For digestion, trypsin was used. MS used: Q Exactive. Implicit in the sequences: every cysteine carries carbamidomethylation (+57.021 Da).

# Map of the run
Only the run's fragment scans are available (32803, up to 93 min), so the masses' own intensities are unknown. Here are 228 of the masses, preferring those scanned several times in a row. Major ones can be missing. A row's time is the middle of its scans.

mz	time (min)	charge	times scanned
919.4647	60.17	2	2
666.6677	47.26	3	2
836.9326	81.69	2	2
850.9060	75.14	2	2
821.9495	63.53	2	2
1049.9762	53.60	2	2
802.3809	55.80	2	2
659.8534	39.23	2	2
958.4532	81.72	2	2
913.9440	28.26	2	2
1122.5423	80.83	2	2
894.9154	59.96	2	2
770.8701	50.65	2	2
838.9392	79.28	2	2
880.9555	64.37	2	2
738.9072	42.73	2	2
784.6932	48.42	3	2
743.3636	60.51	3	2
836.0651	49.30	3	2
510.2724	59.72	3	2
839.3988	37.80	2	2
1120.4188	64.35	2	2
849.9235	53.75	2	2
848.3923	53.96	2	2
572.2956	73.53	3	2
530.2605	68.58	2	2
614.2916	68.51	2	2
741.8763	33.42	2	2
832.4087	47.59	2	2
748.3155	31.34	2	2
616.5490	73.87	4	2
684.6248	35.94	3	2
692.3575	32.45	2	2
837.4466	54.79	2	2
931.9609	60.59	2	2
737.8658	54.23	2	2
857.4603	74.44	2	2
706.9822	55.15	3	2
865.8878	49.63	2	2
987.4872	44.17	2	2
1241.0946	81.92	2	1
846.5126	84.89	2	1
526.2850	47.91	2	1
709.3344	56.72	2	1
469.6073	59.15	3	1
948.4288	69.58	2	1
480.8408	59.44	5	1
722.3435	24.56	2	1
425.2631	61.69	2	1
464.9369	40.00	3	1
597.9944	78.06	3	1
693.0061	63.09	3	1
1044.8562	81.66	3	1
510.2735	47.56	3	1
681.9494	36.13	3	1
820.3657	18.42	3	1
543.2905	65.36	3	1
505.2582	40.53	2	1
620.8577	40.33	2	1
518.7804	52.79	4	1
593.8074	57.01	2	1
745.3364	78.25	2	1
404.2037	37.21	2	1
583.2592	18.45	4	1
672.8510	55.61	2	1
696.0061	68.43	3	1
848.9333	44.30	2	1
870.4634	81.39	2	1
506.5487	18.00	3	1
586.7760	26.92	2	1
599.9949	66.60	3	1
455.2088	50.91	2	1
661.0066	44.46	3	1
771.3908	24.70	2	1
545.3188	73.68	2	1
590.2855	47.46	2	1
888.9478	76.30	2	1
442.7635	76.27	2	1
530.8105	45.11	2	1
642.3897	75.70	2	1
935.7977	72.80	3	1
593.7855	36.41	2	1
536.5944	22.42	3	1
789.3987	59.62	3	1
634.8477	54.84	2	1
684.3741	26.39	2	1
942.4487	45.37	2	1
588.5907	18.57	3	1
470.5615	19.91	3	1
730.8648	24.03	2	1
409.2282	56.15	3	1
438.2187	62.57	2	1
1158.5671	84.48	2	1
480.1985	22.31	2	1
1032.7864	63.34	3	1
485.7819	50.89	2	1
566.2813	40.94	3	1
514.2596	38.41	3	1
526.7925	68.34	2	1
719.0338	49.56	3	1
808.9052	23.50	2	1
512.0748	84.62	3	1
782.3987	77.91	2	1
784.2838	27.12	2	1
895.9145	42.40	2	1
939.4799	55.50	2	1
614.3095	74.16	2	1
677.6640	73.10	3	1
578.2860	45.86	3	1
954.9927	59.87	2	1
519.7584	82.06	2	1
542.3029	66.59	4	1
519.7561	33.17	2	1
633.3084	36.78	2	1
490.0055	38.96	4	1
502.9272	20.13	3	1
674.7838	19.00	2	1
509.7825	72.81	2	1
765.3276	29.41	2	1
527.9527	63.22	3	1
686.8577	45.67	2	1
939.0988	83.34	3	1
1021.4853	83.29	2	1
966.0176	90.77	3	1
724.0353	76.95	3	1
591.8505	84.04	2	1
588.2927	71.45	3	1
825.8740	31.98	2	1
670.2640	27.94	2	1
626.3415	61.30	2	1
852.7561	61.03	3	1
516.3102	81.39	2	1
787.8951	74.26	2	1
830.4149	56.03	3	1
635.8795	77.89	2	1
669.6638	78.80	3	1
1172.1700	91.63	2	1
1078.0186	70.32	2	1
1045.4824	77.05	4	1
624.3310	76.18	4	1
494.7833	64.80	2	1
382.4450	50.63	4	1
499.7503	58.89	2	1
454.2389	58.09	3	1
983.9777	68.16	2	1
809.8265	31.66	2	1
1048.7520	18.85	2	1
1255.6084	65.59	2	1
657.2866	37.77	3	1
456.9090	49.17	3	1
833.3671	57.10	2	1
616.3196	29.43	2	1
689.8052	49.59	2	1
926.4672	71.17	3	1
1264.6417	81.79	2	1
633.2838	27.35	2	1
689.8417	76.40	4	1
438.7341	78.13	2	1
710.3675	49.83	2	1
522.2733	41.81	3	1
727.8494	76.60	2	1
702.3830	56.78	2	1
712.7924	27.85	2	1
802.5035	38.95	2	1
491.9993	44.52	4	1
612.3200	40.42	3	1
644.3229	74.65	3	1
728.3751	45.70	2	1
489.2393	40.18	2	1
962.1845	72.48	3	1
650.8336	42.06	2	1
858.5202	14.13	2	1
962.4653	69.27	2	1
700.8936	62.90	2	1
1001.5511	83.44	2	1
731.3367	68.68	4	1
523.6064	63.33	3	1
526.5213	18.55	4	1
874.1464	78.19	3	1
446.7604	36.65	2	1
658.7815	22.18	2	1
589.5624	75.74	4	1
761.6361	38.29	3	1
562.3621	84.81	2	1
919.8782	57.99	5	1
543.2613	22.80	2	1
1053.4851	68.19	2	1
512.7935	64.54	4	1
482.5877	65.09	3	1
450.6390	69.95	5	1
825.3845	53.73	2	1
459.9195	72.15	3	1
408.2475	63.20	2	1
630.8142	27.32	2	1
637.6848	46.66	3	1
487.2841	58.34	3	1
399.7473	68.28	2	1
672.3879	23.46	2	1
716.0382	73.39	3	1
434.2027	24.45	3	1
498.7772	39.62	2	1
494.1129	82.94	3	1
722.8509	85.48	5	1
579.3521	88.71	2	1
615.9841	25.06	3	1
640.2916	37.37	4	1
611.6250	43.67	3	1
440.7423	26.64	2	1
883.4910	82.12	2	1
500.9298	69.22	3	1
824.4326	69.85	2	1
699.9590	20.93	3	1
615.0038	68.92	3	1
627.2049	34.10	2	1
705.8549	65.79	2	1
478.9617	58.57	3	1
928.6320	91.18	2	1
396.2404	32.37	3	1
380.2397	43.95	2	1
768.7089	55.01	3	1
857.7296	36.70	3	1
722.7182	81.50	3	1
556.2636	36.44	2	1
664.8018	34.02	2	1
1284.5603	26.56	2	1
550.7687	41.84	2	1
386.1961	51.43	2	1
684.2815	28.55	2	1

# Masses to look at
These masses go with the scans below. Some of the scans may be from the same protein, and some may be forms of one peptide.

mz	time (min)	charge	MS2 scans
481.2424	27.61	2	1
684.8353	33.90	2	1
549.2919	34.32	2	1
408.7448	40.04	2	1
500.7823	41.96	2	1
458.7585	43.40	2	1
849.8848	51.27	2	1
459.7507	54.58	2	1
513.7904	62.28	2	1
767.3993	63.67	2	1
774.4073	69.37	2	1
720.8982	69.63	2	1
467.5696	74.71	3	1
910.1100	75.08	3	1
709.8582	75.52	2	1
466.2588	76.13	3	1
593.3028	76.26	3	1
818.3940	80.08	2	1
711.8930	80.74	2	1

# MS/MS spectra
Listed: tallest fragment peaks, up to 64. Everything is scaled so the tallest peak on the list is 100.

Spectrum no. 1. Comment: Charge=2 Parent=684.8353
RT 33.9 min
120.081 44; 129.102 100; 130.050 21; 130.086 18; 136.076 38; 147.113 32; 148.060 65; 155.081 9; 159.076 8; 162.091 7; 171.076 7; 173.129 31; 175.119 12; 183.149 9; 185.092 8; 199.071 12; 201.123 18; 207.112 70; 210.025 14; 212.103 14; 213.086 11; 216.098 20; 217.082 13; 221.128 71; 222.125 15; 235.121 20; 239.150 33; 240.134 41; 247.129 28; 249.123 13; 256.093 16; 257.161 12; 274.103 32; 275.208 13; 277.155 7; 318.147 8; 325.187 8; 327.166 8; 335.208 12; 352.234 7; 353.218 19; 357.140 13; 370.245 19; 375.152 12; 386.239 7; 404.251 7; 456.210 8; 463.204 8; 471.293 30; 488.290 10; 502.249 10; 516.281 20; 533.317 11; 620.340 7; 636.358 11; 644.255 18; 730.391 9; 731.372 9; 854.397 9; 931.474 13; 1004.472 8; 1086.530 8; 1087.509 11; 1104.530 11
Ranking:
- QKLYSQTGDTVE	99%
Peaks accounted for: y1-H2O at 130.050 | immonium Y at 136.076 | y1 at 148.060 | b2-H2O at 239.150 | b2-NH3 at 240.134 | y2 at 247.129 | internal-TGD-H2O at 256.093 | b2 at 257.161 | internal-TGD at 274.103 | b3-H2O at 352.234 | b3-NH3 at 353.218 | b3 at 370.245 | internal-TGDT at 375.152 | y4 at 463.204 | b9-H2O²⁺ at 502.249 | b4-NH3 at 516.281 | b5 at 620.340 | b6-H2O at 730.391 | b6-NH3 at 731.372 | b9-NH3 at 1004.472 | b10-H2O at 1104.530

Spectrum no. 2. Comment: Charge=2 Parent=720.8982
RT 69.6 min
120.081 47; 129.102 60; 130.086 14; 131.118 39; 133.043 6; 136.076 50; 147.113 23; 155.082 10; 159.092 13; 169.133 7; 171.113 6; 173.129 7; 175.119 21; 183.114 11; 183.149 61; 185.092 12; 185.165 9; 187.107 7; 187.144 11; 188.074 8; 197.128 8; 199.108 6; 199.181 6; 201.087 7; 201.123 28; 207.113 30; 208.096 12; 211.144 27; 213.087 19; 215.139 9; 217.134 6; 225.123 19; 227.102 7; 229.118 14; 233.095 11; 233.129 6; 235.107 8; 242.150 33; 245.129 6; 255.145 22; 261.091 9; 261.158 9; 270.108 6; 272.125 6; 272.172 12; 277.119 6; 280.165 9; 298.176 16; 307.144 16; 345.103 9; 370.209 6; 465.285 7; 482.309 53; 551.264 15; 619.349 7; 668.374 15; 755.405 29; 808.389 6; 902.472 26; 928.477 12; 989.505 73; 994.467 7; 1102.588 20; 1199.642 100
Ranking:
- IQPLSFSGEPLPR	99%
Peaks accounted for: immonium F at 120.081 | internal-LS-CO at 173.129 | y1 at 175.119 | internal-LS-H2O at 183.114 | internal-PL-CO at 183.149 | internal-EP-CO at 199.108 | internal-LS at 201.123 | internal-SF-CO at 207.113 | internal-PL at 211.144 | b2-NH3 at 225.123 | internal-EP at 227.102 | internal-SF at 235.107 | b2 at 242.150 | y2-NH3 at 255.145 | y2 at 272.172 | internal-PLS-H2O at 280.165 | internal-PLS at 298.176 | y4-NH3 at 465.285 | y4 at 482.309 | y6 at 668.374 | y7 at 755.405 | y8 at 902.472 | y9 at 989.505 | y10 at 1102.588 | y11 at 1199.642

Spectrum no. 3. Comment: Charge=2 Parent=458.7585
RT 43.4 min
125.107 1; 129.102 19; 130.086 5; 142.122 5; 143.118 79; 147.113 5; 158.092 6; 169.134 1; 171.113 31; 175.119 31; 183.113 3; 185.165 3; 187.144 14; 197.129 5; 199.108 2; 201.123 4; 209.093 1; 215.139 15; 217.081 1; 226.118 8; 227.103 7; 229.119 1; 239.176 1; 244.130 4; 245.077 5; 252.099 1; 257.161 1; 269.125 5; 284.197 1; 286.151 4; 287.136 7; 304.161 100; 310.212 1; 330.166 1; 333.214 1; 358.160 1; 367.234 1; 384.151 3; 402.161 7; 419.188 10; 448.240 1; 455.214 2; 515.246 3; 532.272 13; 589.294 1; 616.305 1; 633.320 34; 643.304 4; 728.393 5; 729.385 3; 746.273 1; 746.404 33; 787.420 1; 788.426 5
Ranking:
- AVLTIDER	99%
Peaks accounted for: a2 at 143.118 | y1-NH3 at 158.092 | b2 at 171.113 | y1 at 175.119 | internal-LT-CO at 187.144 | internal-LT-H2O at 197.129 | internal-ID-CO at 201.123 | internal-LT at 215.139 | internal-DE-CO at 217.081 | internal-ID at 229.119 | internal-DE at 245.077 | b3 at 284.197 | y2-H2O at 286.151 | y2-NH3 at 287.136 | y2 at 304.161 | internal-TID at 330.166 | internal-IDE at 358.160 | b4-H2O at 367.234 | y3-NH3 at 402.161 | y3 at 419.188 | y4-NH3 at 515.246 | y4 at 532.272 | y5 at 633.320 | y6-H2O at 728.393 | y6 at 746.404

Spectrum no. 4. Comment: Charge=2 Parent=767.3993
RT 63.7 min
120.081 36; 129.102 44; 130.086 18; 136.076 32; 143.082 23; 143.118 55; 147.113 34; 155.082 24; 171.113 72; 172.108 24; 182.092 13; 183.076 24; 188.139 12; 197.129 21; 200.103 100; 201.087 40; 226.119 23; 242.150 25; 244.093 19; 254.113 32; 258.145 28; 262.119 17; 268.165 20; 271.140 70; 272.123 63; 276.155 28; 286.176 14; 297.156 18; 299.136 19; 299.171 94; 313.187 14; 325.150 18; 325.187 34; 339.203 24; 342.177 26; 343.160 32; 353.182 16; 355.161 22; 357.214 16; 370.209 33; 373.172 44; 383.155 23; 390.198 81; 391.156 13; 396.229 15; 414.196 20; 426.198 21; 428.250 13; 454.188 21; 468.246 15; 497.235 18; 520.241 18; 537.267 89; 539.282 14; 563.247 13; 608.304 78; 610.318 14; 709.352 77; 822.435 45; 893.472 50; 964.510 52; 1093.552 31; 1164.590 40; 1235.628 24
Ranking:
- VAQAAEAALTAFNEK	99%
Peaks accounted for: immonium F at 120.081 | y1-H2O at 129.102 | y1-NH3 at 130.086 | internal-AA at 143.082 | a2 at 143.118 | y1 at 147.113 | b2 at 171.113 | internal-AQ-CO at 172.108 | internal-AE-H2O at 183.076 | internal-AQ at 200.103 | internal-AE at 201.087 | internal-NE at 244.093 | internal-AAE-H2O at 254.113 | y2-H2O at 258.145 | internal-FN at 262.119 | internal-ALT-H2O at 268.165 | internal-AQA at 271.140 | internal-AAE at 272.123 | y2 at 276.155 | internal-ALT at 286.176 | b3 at 299.171 | internal-AQAA at 342.177 | internal-AAEA at 343.160 | b4-NH3 at 353.182 | internal-AALT at 357.214 | b4 at 370.209 | y3-NH3 at 373.172 | y3 at 390.198 | y4-NH3 at 520.241 | y4 at 537.267 | y5 at 608.304 | y6 at 709.352 | y7 at 822.435 | y8 at 893.472 | y9 at 964.510 | y10 at 1093.552 | y11 at 1164.590 | y12 at 1235.628

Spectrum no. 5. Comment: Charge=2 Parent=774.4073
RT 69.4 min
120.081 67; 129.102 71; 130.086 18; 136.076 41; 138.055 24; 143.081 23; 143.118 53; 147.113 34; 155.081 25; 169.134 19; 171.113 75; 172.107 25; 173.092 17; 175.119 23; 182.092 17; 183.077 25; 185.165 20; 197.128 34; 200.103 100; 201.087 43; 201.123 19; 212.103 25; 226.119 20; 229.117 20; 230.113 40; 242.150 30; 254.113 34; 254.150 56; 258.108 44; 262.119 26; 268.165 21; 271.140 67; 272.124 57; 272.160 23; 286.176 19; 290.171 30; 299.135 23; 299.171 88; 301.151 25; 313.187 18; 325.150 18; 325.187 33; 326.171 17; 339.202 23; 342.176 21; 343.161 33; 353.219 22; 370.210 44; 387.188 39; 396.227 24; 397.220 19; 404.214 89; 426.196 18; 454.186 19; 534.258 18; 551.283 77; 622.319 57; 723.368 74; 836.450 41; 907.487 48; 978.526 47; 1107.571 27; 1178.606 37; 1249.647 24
Relative to scan 4, the neutral mass is about 14.02 Da heavier. The peaks in common include that scan's b2, b3, b4 and y1. Shifted by that mass: that scan's y2 to 290.171, y3 to 404.214, y4 to 551.283, y5 to 622.319, y6 to 723.368.
Ranking:
- VAQAAEAALTAFNE(me)K	90%
Peaks accounted for: immonium F at 120.081 | y1-H2O at 129.102 | y1-NH3 at 130.086 | internal-AA at 143.081 | a2 at 143.118 | y1 at 147.113 | internal-TA-H2O at 155.081 | b2 at 171.113 | internal-AQ-CO at 172.107 | internal-TA at 173.092 | internal-AE-H2O at 183.077 | internal-AQ at 200.103 | internal-AE at 201.087 | internal-NE(me)-CO at 230.113 | internal-AAE-H2O at 254.113 | internal-NE(me) at 258.108 | internal-FN at 262.119 | internal-ALT-H2O at 268.165 | internal-AQA at 271.140 | internal-AAE at 272.124 | y2-H2O at 272.160 | internal-ALT at 286.176 | y2 at 290.171 | b3 at 299.171 | internal-AQAA at 342.176 | internal-AAEA at 343.161 | b4 at 370.210 | y3-NH3 at 387.188 | y3 at 404.214 | y4-NH3 at 534.258 | y4 at 551.283 | y5 at 622.319 | y6 at 723.368 | y7 at 836.450 | y8 at 907.487 | y9 at 978.526 | y10 at 1107.571 | y11 at 1178.606 | y12 at 1249.647

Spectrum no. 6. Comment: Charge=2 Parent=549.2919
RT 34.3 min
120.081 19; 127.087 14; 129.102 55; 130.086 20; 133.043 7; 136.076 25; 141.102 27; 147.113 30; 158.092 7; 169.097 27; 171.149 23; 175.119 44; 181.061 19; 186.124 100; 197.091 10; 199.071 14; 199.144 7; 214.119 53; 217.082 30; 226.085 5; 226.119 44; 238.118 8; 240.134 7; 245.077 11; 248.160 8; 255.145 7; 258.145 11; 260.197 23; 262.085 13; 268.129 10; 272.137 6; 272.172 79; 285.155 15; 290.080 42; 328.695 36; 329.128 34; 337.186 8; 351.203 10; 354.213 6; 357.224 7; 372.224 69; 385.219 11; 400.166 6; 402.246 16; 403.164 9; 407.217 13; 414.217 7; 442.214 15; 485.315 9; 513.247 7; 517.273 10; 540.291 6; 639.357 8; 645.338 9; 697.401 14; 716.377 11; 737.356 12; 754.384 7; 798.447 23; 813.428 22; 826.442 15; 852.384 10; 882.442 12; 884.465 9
Ranking:
- NVAPACLPQK	99%
Peaks accounted for: y1-H2O at 129.102 | y1-NH3 at 130.086 | immonium C(cam) at 133.043 | y1 at 147.113 | a2 at 186.124 | b2-NH3 at 197.091 | b2 at 214.119 | internal-APA at 240.134 | y2-NH3 at 258.145 | b3-NH3 at 268.129 | b3 at 285.155 | internal-PAC at 329.128 | y3-H2O at 354.213 | y3 at 372.224 | internal-APAC at 400.166 | y7²⁺ at 407.217 | internal-PACL at 442.214 | parent-H2O²⁺ at 540.291 | y5 at 645.338 | y6 at 716.377 | y7 at 813.428 | y8 at 884.465

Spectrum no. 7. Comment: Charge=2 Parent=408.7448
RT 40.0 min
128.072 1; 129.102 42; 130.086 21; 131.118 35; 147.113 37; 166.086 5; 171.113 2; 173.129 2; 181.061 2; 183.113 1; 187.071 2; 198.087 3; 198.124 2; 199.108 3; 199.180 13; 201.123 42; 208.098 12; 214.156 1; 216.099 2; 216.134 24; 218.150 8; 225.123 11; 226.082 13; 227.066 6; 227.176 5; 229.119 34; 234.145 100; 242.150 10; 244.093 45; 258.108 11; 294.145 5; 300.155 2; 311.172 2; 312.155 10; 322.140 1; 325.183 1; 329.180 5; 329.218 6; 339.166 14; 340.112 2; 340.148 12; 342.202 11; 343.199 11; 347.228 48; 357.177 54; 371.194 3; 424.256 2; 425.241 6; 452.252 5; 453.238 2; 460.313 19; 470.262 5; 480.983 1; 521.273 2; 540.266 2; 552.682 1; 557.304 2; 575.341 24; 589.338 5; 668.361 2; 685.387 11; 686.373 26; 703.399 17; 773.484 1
Ranking:
- IQDILSK	95%
Peaks accounted for: y1-H2O at 129.102 | y1-NH3 at 130.086 | y1 at 147.113 | internal-LS-CO at 173.129 | internal-LS-H2O at 183.113 | internal-IL-CO at 199.180 | internal-LS at 201.123 | a2 at 214.156 | internal-QD-CO at 216.099 | y2-H2O at 216.134 | b2-NH3 at 225.123 | internal-IL at 227.176 | internal-DI at 229.119 | y2 at 234.145 | b2 at 242.150 | internal-QD at 244.093 | a3 at 329.180 | y3-H2O at 329.218 | b3-H2O at 339.166 | b3-NH3 at 340.148 | internal-DIL at 342.202 | y6-H2O²⁺ at 343.199 | y3 at 347.228 | b3 at 357.177 | b4-H2O at 452.252 | b4-NH3 at 453.238 | y4 at 460.313 | b4 at 470.262 | y5 at 575.341 | y6-H2O at 685.387 | y6-NH3 at 686.373 | y6 at 703.399

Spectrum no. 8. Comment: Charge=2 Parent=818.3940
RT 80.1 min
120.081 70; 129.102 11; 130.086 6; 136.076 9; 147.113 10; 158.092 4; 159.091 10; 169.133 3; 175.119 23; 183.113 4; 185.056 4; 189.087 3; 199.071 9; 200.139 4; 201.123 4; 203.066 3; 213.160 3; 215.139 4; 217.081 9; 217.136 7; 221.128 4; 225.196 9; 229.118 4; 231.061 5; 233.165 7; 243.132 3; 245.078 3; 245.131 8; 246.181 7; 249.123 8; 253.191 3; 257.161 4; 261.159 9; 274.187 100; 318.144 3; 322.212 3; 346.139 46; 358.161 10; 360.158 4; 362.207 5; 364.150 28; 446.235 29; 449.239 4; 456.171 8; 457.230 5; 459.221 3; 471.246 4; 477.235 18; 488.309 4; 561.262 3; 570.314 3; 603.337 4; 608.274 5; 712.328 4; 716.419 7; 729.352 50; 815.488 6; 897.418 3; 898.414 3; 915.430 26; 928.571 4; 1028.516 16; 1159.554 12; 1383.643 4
Ranking:
- DTFLMLWPADGDVR	99%
Peaks accounted for: immonium F at 120.081 | y1-NH3 at 158.092 | immonium W at 159.091 | y1 at 175.119 | a2 at 189.087 | b2-H2O at 199.071 | b2 at 217.081 | internal-LM-CO at 217.136 | internal-TF-CO at 221.128 | internal-FL-CO at 233.165 | internal-LM at 245.131 | internal-TF at 249.123 | y2-NH3 at 257.161 | internal-FL at 261.159 | y2 at 274.187 | b3-H2O at 346.139 | internal-TFL at 362.207 | b3 at 364.150 | y4 at 446.235 | a4 at 449.239 | internal-PADGD at 456.171 | b4-H2O at 459.221 | b4 at 477.235 | y5 at 561.262 | b5 at 608.274 | y7-NH3 at 712.328 | y7 at 729.352 | y8-H2O at 897.418 | y8-H2O M+1 at 898.414 | y8 at 915.430 | y9 at 1028.516 | y10 at 1159.554

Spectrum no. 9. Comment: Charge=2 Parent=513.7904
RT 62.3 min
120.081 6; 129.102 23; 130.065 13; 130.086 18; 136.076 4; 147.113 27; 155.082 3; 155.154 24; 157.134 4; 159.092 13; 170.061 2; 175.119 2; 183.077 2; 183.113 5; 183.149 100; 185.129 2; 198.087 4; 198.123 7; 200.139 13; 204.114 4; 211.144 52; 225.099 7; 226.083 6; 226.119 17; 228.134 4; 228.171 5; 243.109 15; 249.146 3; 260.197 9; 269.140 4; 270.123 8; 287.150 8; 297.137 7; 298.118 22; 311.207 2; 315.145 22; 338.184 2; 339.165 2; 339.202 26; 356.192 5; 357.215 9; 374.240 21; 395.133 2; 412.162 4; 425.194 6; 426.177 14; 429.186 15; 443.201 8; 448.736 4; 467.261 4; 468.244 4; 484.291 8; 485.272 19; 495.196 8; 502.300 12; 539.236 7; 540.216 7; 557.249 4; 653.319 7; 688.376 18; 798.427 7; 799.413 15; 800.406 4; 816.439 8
Ranking:
- (+26)-IAQWQNIK	85%
- something else	15%
Peaks accounted for: y1-H2O at 129.102 | y1-NH3 at 130.086 | y1 at 147.113 | immonium W at 159.092 | a2 at 183.149 | internal-NI-CO at 200.139 | b2 at 211.144 | internal-NI at 228.134 | internal-QN at 243.109 | y2 at 260.197 | internal-QW-CO at 287.150 | a3 at 311.207 | internal-QW at 315.145 | b3 at 339.202 | internal-QNI at 356.192 | y3-NH3 at 357.215 | y3 at 374.240 | internal-WQN at 429.186 | internal-QWQ at 443.201 | y4-H2O at 484.291 | y4-NH3 at 485.272 | y4 at 502.300 | internal-QWQN at 557.249 | y5 at 688.376 | y6-NH3 at 799.413 | y6 at 816.439

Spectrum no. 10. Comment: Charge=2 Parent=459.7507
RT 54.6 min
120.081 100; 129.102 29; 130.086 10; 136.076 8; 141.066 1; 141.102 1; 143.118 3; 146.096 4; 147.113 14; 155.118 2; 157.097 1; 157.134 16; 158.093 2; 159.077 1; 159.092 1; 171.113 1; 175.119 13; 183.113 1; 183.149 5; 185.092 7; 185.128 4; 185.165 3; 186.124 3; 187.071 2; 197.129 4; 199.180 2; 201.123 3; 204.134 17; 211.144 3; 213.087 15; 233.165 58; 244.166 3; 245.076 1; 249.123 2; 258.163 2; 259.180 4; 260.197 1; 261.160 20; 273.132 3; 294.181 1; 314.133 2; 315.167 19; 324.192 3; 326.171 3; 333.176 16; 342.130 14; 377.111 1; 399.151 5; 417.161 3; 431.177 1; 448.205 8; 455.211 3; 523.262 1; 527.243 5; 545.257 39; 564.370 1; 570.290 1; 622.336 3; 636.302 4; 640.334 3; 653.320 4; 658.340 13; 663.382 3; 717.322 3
Ranking:
- FLLPDEGK	50%
- FILPDEGK	50%
The I/L forms fit the peaks equally well.
Peaks accounted for (best match): immonium F at 120.081 | y1-H2O at 129.102 | y1-NH3 at 130.086 | y1 at 147.113 | internal-EG-CO at 159.077 | internal-LP-CO at 183.149 | internal-PD-CO at 185.092 | y2-H2O at 186.124 | internal-EG at 187.071 | y2 at 204.134 | internal-LP at 211.144 | internal-PD at 213.087 | a2 at 233.165 | internal-DE at 245.076 | b2 at 261.160 | y5²⁺ at 273.132 | y3-H2O at 315.167 | internal-LPD at 326.171 | y3 at 333.176 | internal-PDE at 342.130 | internal-PDEG at 399.151 | y4-NH3 at 431.177 | y4 at 448.205 | internal-LPDE at 455.211 | y5-H2O at 527.243 | y5 at 545.257 | y6-H2O at 640.334 | y6 at 658.340

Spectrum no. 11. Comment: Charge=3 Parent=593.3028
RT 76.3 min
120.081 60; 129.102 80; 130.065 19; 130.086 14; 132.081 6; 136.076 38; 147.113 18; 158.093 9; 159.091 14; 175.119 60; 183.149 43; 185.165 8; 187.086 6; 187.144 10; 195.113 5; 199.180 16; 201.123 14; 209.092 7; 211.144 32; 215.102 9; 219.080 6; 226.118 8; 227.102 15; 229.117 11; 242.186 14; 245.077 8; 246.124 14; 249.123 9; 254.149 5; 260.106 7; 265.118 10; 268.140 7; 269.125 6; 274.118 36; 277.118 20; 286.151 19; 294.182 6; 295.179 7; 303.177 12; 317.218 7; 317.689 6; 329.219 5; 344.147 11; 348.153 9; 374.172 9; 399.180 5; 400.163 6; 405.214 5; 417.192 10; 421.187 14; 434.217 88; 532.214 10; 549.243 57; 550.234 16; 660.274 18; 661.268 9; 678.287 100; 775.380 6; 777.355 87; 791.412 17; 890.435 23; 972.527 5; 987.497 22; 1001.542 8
Ranking:
- LKSWFEPLVEDMQR	99%
Peaks accounted for: immonium F at 120.081 | y1-NH3 at 158.093 | immonium W at 159.091 | y1 at 175.119 | internal-PL-CO at 183.149 | internal-VE-CO at 201.123 | internal-EP-H2O at 209.092 | internal-PL at 211.144 | internal-EP at 227.102 | internal-VE at 229.117 | b2 at 242.186 | internal-ED at 245.077 | internal-SW-CO at 246.124 | internal-FE-CO at 249.123 | internal-MQ at 260.106 | internal-SW at 274.118 | internal-FE at 277.118 | y2-NH3 at 286.151 | y2 at 303.177 | b3 at 329.219 | internal-VED at 344.147 | internal-FEP at 374.172 | y3-NH3 at 417.192 | internal-SWF at 421.187 | y3 at 434.217 | y4-NH3 at 532.214 | y4 at 549.243 | y5-H2O at 660.274 | y5 at 678.287 | y6 at 777.355 | b6 at 791.412 | y7 at 890.435 | y8 at 987.497 | b8 at 1001.542

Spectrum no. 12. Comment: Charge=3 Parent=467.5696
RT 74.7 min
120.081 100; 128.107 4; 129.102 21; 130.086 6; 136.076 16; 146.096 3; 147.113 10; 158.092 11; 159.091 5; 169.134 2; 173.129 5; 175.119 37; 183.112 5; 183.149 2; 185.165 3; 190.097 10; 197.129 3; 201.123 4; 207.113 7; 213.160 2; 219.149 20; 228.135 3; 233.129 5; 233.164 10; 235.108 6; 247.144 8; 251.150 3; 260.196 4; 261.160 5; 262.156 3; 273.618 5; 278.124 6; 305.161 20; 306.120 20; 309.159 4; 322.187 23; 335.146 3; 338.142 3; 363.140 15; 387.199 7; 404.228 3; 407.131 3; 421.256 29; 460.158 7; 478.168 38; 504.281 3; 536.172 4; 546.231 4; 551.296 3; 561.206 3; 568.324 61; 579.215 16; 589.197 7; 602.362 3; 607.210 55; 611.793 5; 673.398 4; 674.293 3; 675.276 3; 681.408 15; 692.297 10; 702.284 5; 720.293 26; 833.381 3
Ranking:
- AD(-h2o)HGDELLFVFR	80%
- something else	20%
Peaks accounted for: immonium F at 120.081 | y1-NH3 at 158.092 | y1 at 175.119 | internal-FV-CO at 219.149 | internal-LF-CO at 233.164 | internal-FV at 247.144 | internal-LF at 261.160 | a3 at 278.124 | y2-NH3 at 305.161 | b3 at 306.120 | y2 at 322.187 | a4 at 335.146 | b4 at 363.140 | y3-NH3 at 404.228 | internal-D(-h2o)HGD at 407.131 | y3 at 421.256 | b5-H2O at 460.158 | b5 at 478.168 | y4-NH3 at 551.296 | y4 at 568.324 | a6 at 579.215 | b6-H2O at 589.197 | b6 at 607.210 | y5 at 681.408 | a7 at 692.297 | b7-H2O at 702.284 | b7 at 720.293 | b8 at 833.381

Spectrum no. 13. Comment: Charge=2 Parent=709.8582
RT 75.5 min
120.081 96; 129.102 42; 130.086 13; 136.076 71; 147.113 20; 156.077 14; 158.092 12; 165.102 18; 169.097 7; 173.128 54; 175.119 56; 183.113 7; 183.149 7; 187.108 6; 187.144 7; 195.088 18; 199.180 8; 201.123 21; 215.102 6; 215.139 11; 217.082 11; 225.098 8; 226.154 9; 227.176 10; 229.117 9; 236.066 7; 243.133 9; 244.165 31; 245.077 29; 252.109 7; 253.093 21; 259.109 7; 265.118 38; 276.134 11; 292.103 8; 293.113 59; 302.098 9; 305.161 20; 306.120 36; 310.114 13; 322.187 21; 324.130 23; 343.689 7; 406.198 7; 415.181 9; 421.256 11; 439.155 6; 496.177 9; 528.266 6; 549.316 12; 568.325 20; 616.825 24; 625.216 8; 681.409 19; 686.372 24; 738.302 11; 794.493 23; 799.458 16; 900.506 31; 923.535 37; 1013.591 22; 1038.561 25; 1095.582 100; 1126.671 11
Ranking:
- ADHGDELLFVFR	99%
Peaks accounted for: immonium F at 120.081 | y1-NH3 at 158.092 | y1 at 175.119 | internal-HG at 195.088 | internal-LL-CO at 199.180 | internal-EL-CO at 215.139 | internal-DE-CO at 217.082 | internal-DH-CO at 225.098 | internal-LL at 227.176 | internal-EL at 243.133 | internal-DE at 245.077 | internal-DH at 253.093 | internal-GDE at 302.098 | y2-NH3 at 305.161 | b3-H2O at 306.120 | internal-DHG at 310.114 | y2 at 322.187 | b3 at 324.130 | internal-GDEL at 415.181 | y3 at 421.256 | internal-HGDE at 439.155 | b5 at 496.177 | y4 at 568.325 | y10²⁺ at 616.825 | b6 at 625.216 | y5 at 681.409 | b7 at 738.302 | y6 at 794.493 | y7 at 923.535 | y8 at 1038.561 | y9 at 1095.582
Likely co-fragmented peptide: YEILTIHNLFR, charge 2, m/z 709.89; its peaks: b2 at 293.113 | b3 at 406.198 | y4 at 549.316 | y5 at 686.372 | y6 at 799.458 | y7 at 900.506 | y8 at 1013.591 | y9 at 1126.671

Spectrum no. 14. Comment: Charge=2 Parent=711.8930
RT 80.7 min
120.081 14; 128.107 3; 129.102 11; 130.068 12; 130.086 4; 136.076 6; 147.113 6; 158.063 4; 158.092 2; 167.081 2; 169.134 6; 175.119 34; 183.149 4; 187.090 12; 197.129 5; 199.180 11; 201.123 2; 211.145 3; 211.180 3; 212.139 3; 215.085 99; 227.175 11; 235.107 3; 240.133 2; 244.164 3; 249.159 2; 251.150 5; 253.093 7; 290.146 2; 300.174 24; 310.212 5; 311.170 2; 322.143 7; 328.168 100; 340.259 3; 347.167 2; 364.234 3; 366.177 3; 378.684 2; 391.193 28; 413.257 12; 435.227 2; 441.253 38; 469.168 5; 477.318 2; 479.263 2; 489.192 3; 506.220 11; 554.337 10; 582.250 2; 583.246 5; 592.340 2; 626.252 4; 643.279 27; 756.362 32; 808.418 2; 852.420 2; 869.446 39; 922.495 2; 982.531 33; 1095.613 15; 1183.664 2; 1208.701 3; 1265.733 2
Ranking:
- (+26)-MGLLLLLHDTDR	90%
Peaks accounted for: a1 at 130.068 | b1 at 158.063 | y1-NH3 at 158.092 | y1 at 175.119 | a2 at 187.090 | internal-LL-CO at 199.180 | b2 at 215.085 | internal-LL at 227.175 | internal-LH at 251.150 | internal-HD at 253.093 | y2 at 290.146 | a3 at 300.174 | b3 at 328.168 | internal-LLL at 340.259 | internal-LLH at 364.234 | internal-LHD at 366.177 | y6²⁺ at 378.684 | y3 at 391.193 | a4 at 413.257 | y7²⁺ at 435.227 | b4 at 441.253 | internal-HDTD at 469.168 | internal-LLLH at 477.318 | internal-LLHD at 479.263 | y4-NH3 at 489.192 | y4 at 506.220 | b5 at 554.337 | y5-NH3 at 626.252 | y5 at 643.279 | y6 at 756.362 | y7-NH3 at 852.420 | y7 at 869.446 | y8 at 982.531 | y9 at 1095.613 | y10 at 1208.701

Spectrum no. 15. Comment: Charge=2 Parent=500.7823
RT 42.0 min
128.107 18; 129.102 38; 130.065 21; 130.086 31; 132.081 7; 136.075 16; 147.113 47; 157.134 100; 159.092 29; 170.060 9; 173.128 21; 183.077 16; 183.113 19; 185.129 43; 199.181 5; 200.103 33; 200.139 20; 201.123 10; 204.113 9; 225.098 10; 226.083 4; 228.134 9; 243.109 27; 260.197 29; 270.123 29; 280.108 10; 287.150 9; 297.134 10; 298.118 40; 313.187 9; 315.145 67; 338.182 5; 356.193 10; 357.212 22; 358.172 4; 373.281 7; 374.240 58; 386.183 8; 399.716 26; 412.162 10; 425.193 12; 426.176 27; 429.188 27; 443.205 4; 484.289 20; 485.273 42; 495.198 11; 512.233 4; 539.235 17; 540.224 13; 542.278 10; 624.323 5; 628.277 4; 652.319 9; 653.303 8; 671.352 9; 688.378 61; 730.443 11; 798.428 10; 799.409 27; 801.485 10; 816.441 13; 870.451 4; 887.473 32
Compared with scan 9, the neutral mass is about 26.02 Da lighter. The peaks in common include scan 9's y1, y2, y3, y5 and y6. Shifted by that mass: that scan's b2 to 185.129, b3 to 313.187.
Ranking:
- IAQWQNIK	99%
Peaks accounted for: y1-H2O at 129.102 | y1-NH3 at 130.086 | y1 at 147.113 | a2 at 157.134 | immonium W at 159.092 | b2 at 185.129 | internal-AQ at 200.103 | internal-NI-CO at 200.139 | internal-NI at 228.134 | internal-QN at 243.109 | y2 at 260.197 | internal-QW-CO at 287.150 | b3 at 313.187 | internal-QW at 315.145 | internal-QNI at 356.193 | y3-NH3 at 357.212 | y3 at 374.240 | internal-AQW at 386.183 | internal-WQN at 429.188 | internal-QWQ at 443.205 | y4-H2O at 484.289 | y4-NH3 at 485.273 | y5-NH3 at 671.352 | y5 at 688.378 | y6-NH3 at 799.409 | y6 at 816.441 | y7-NH3 at 870.451 | y7 at 887.473

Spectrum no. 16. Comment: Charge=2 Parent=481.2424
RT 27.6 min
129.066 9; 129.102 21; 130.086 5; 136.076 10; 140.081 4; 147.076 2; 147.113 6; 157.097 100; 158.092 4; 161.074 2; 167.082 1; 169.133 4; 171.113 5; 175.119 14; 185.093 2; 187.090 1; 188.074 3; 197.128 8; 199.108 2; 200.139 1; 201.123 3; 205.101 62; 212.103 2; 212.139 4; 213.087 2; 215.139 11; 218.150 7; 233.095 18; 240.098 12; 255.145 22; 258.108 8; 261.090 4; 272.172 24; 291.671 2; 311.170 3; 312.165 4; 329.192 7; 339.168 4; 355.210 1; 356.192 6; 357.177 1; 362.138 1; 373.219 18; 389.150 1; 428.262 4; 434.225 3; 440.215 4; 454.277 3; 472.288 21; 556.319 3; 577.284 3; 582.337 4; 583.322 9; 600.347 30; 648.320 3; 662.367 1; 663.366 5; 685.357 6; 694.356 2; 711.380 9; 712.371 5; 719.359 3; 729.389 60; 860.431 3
Ranking:
- TMEQVTPR	99%
Peaks accounted for: y1-NH3 at 158.092 | internal-TP-CO at 171.113 | y1 at 175.119 | internal-TP at 199.108 | internal-VT at 201.123 | a2 at 205.101 | b2 at 233.095 | internal-EQ-H2O at 240.098 | y2-NH3 at 255.145 | internal-EQ at 258.108 | internal-ME at 261.090 | y2 at 272.172 | y5-H2O²⁺ at 291.671 | internal-EQV-H2O at 339.168 | y3-H2O at 355.210 | y3-NH3 at 356.192 | internal-EQV at 357.177 | b3 at 362.138 | y3 at 373.219 | internal-MEQ at 389.150 | y4-H2O at 454.277 | y4 at 472.288 | y5-H2O at 582.337 | y5-NH3 at 583.322 | y5 at 600.347 | y6-H2O at 711.380 | y6 at 729.389 | y7 at 860.431

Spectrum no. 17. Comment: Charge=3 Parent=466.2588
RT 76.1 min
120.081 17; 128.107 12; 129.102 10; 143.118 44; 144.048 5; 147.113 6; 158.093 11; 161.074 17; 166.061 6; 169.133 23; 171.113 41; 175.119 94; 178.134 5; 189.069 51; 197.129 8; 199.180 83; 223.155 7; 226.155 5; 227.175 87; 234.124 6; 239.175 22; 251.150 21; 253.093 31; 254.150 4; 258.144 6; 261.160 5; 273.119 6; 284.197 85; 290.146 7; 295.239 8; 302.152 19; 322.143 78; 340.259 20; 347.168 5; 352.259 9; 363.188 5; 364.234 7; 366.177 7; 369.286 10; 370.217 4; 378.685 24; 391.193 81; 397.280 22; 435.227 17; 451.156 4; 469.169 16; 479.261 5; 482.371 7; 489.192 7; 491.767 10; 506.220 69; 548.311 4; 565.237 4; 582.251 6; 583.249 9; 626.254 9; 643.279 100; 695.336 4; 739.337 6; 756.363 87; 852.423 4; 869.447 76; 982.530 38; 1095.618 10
Relative to scan 14, the neutral mass is about 26.02 Da lighter. The peaks in common include scan 14's y4, y5, y6, y6²⁺, y7, y7²⁺, y8 and y9. Shifted by that mass: scan 14's b2 to 189.069, b3 to 302.152.
Ranking:
- MGLLLLLHDTDR	99%
Peaks accounted for: internal-GL-CO at 143.118 | y1-NH3 at 158.093 | a2 at 161.074 | internal-GL at 171.113 | y1 at 175.119 | b2 at 189.069 | internal-LL-CO at 199.180 | internal-LH-CO at 223.155 | internal-LL at 227.175 | internal-LH at 251.150 | internal-HD at 253.093 | y2-NH3 at 273.119 | internal-GLL at 284.197 | y2 at 290.146 | b3 at 302.152 | y5²⁺ at 322.143 | internal-LLL at 340.259 | internal-LLH at 364.234 | internal-LHD at 366.177 | y6²⁺ at 378.685 | y3 at 391.193 | internal-GLLL at 397.280 | y7²⁺ at 435.227 | internal-HDTD at 469.169 | internal-LLHD at 479.261 | y4-NH3 at 489.192 | y8²⁺ at 491.767 | y4 at 506.220 | y9²⁺ at 548.311 | y5-NH3 at 626.254 | y5 at 643.279 | y6-NH3 at 739.337 | y6 at 756.363 | y7-NH3 at 852.423 | y7 at 869.447 | y8 at 982.530 | y9 at 1095.618

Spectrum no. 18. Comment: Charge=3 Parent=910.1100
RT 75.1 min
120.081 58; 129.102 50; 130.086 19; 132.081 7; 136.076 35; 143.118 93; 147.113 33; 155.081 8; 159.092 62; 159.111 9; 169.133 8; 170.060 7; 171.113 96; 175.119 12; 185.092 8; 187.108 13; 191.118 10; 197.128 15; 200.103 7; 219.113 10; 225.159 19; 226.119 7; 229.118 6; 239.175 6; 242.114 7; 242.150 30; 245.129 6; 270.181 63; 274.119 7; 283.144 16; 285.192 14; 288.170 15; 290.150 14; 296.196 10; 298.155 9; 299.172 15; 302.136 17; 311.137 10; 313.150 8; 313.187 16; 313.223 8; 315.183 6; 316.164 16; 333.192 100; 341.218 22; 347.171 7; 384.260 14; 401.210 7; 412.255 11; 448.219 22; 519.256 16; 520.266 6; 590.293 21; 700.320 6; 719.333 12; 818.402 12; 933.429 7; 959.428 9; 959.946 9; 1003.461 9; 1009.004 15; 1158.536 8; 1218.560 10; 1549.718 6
Ranking:
- GIVAAFYSGPSQSDKGDLDVEAADWK with an M+2 precursor	80%
- GIVAAFYSGPSQ(deam)SDKGDLDVEAADWK with an M+1 precursor	5%
The extra dalton could be deamidation or an isotope peak.
Peaks accounted for (best match): immonium F at 120.081 | y1-H2O at 129.102 | y1-NH3 at 130.086 | immonium Y at 136.076 | a2 at 143.118 | y1 at 147.113 | internal-GP at 155.081 | immonium W at 159.092 | b2 at 171.113 | internal-PS at 185.092 | internal-AF-CO at 191.118 | internal-AF at 219.113 | internal-DL at 229.118 | internal-SGP at 242.114 | internal-VAA at 242.150 | b3 at 270.181 | internal-FY-CO at 283.144 | internal-AAF at 290.150 | internal-FY at 311.137 | internal-PSQ at 313.150 | a4 at 313.223 | y2-H2O at 315.183 | y2-NH3 at 316.164 | y2 at 333.192 | b4 at 341.218 | a5 at 384.260 | b5 at 412.255 | y3 at 448.219 | y4 at 519.256 | y5 at 590.293 | y6 at 719.333 | y7 at 818.402 | y8 at 933.429 | y11 at 1218.560

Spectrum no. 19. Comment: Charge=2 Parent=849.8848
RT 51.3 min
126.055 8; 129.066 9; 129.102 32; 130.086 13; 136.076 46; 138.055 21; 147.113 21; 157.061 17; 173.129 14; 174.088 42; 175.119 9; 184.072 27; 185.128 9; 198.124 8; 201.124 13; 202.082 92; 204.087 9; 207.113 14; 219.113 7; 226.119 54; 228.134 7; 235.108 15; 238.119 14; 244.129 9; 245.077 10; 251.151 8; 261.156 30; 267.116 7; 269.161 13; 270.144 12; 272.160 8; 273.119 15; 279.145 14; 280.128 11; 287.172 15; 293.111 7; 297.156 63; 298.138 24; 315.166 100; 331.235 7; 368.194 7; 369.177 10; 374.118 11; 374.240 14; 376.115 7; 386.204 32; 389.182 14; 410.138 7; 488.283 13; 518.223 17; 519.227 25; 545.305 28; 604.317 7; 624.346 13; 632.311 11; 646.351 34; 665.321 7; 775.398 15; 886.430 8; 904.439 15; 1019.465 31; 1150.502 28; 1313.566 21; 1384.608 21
Ranking:
- NSIAYMDEETGNLNK	99%
Peaks accounted for: y1-H2O at 129.102 | y1-NH3 at 130.086 | immonium Y at 136.076 | y1 at 147.113 | internal-SI-CO at 173.129 | a2 at 174.088 | b2-H2O at 184.072 | internal-IA at 185.128 | internal-SI at 201.124 | b2 at 202.082 | internal-AY-CO at 207.113 | internal-NL at 228.134 | internal-AY at 235.108 | y2-NH3 at 244.129 | internal-DE at 245.077 | y2 at 261.156 | internal-SIA at 272.160 | internal-TGN at 273.119 | a3 at 287.172 | b3-H2O at 297.156 | b3-NH3 at 298.138 | b3 at 315.166 | b4-H2O at 368.194 | b4-NH3 at 369.177 | internal-DEE at 374.118 | y3 at 374.240 | internal-MDE at 376.115 | b4 at 386.204 | internal-YMD at 410.138 | y4 at 488.283 | y5 at 545.305 | y6 at 646.351 | y7 at 775.398 | y8-H2O at 886.430 | y8 at 904.439 | y9 at 1019.465 | y10 at 1150.502 | y11 at 1313.566 | y12 at 1384.608

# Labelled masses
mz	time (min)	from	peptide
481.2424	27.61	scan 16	TMEQVTPR
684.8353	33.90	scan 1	QKLYSQTGDTVE
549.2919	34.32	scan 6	NVAPACLPQK
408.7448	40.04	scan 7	IQDILSK
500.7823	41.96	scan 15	IAQWQNIK
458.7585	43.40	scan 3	AVLTIDER
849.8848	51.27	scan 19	NSIAYMDEETGNLNK
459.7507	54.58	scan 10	FLLPDEGK (I or L uncertain)
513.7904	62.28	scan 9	(+26)-IAQWQNIK
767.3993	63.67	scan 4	VAQAAEAALTAFNEK
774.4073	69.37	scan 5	VAQAAEAALTAFNE(me)K
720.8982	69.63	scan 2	IQPLSFSGEPLPR
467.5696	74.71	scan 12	AD(-h2o)HGDELLFVFR (uncertain)
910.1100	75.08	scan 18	GIVAAFYSGPSQSDKGDLDVEAADWK with an M+2 precursor (uncertain)
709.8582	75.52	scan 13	ADHGDELLFVFR
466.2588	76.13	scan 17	MGLLLLLHDTDR
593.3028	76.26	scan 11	LKSWFEPLVEDMQR
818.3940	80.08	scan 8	DTFLMLWPADGDVR
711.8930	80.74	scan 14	(+26)-MGLLLLLHDTDR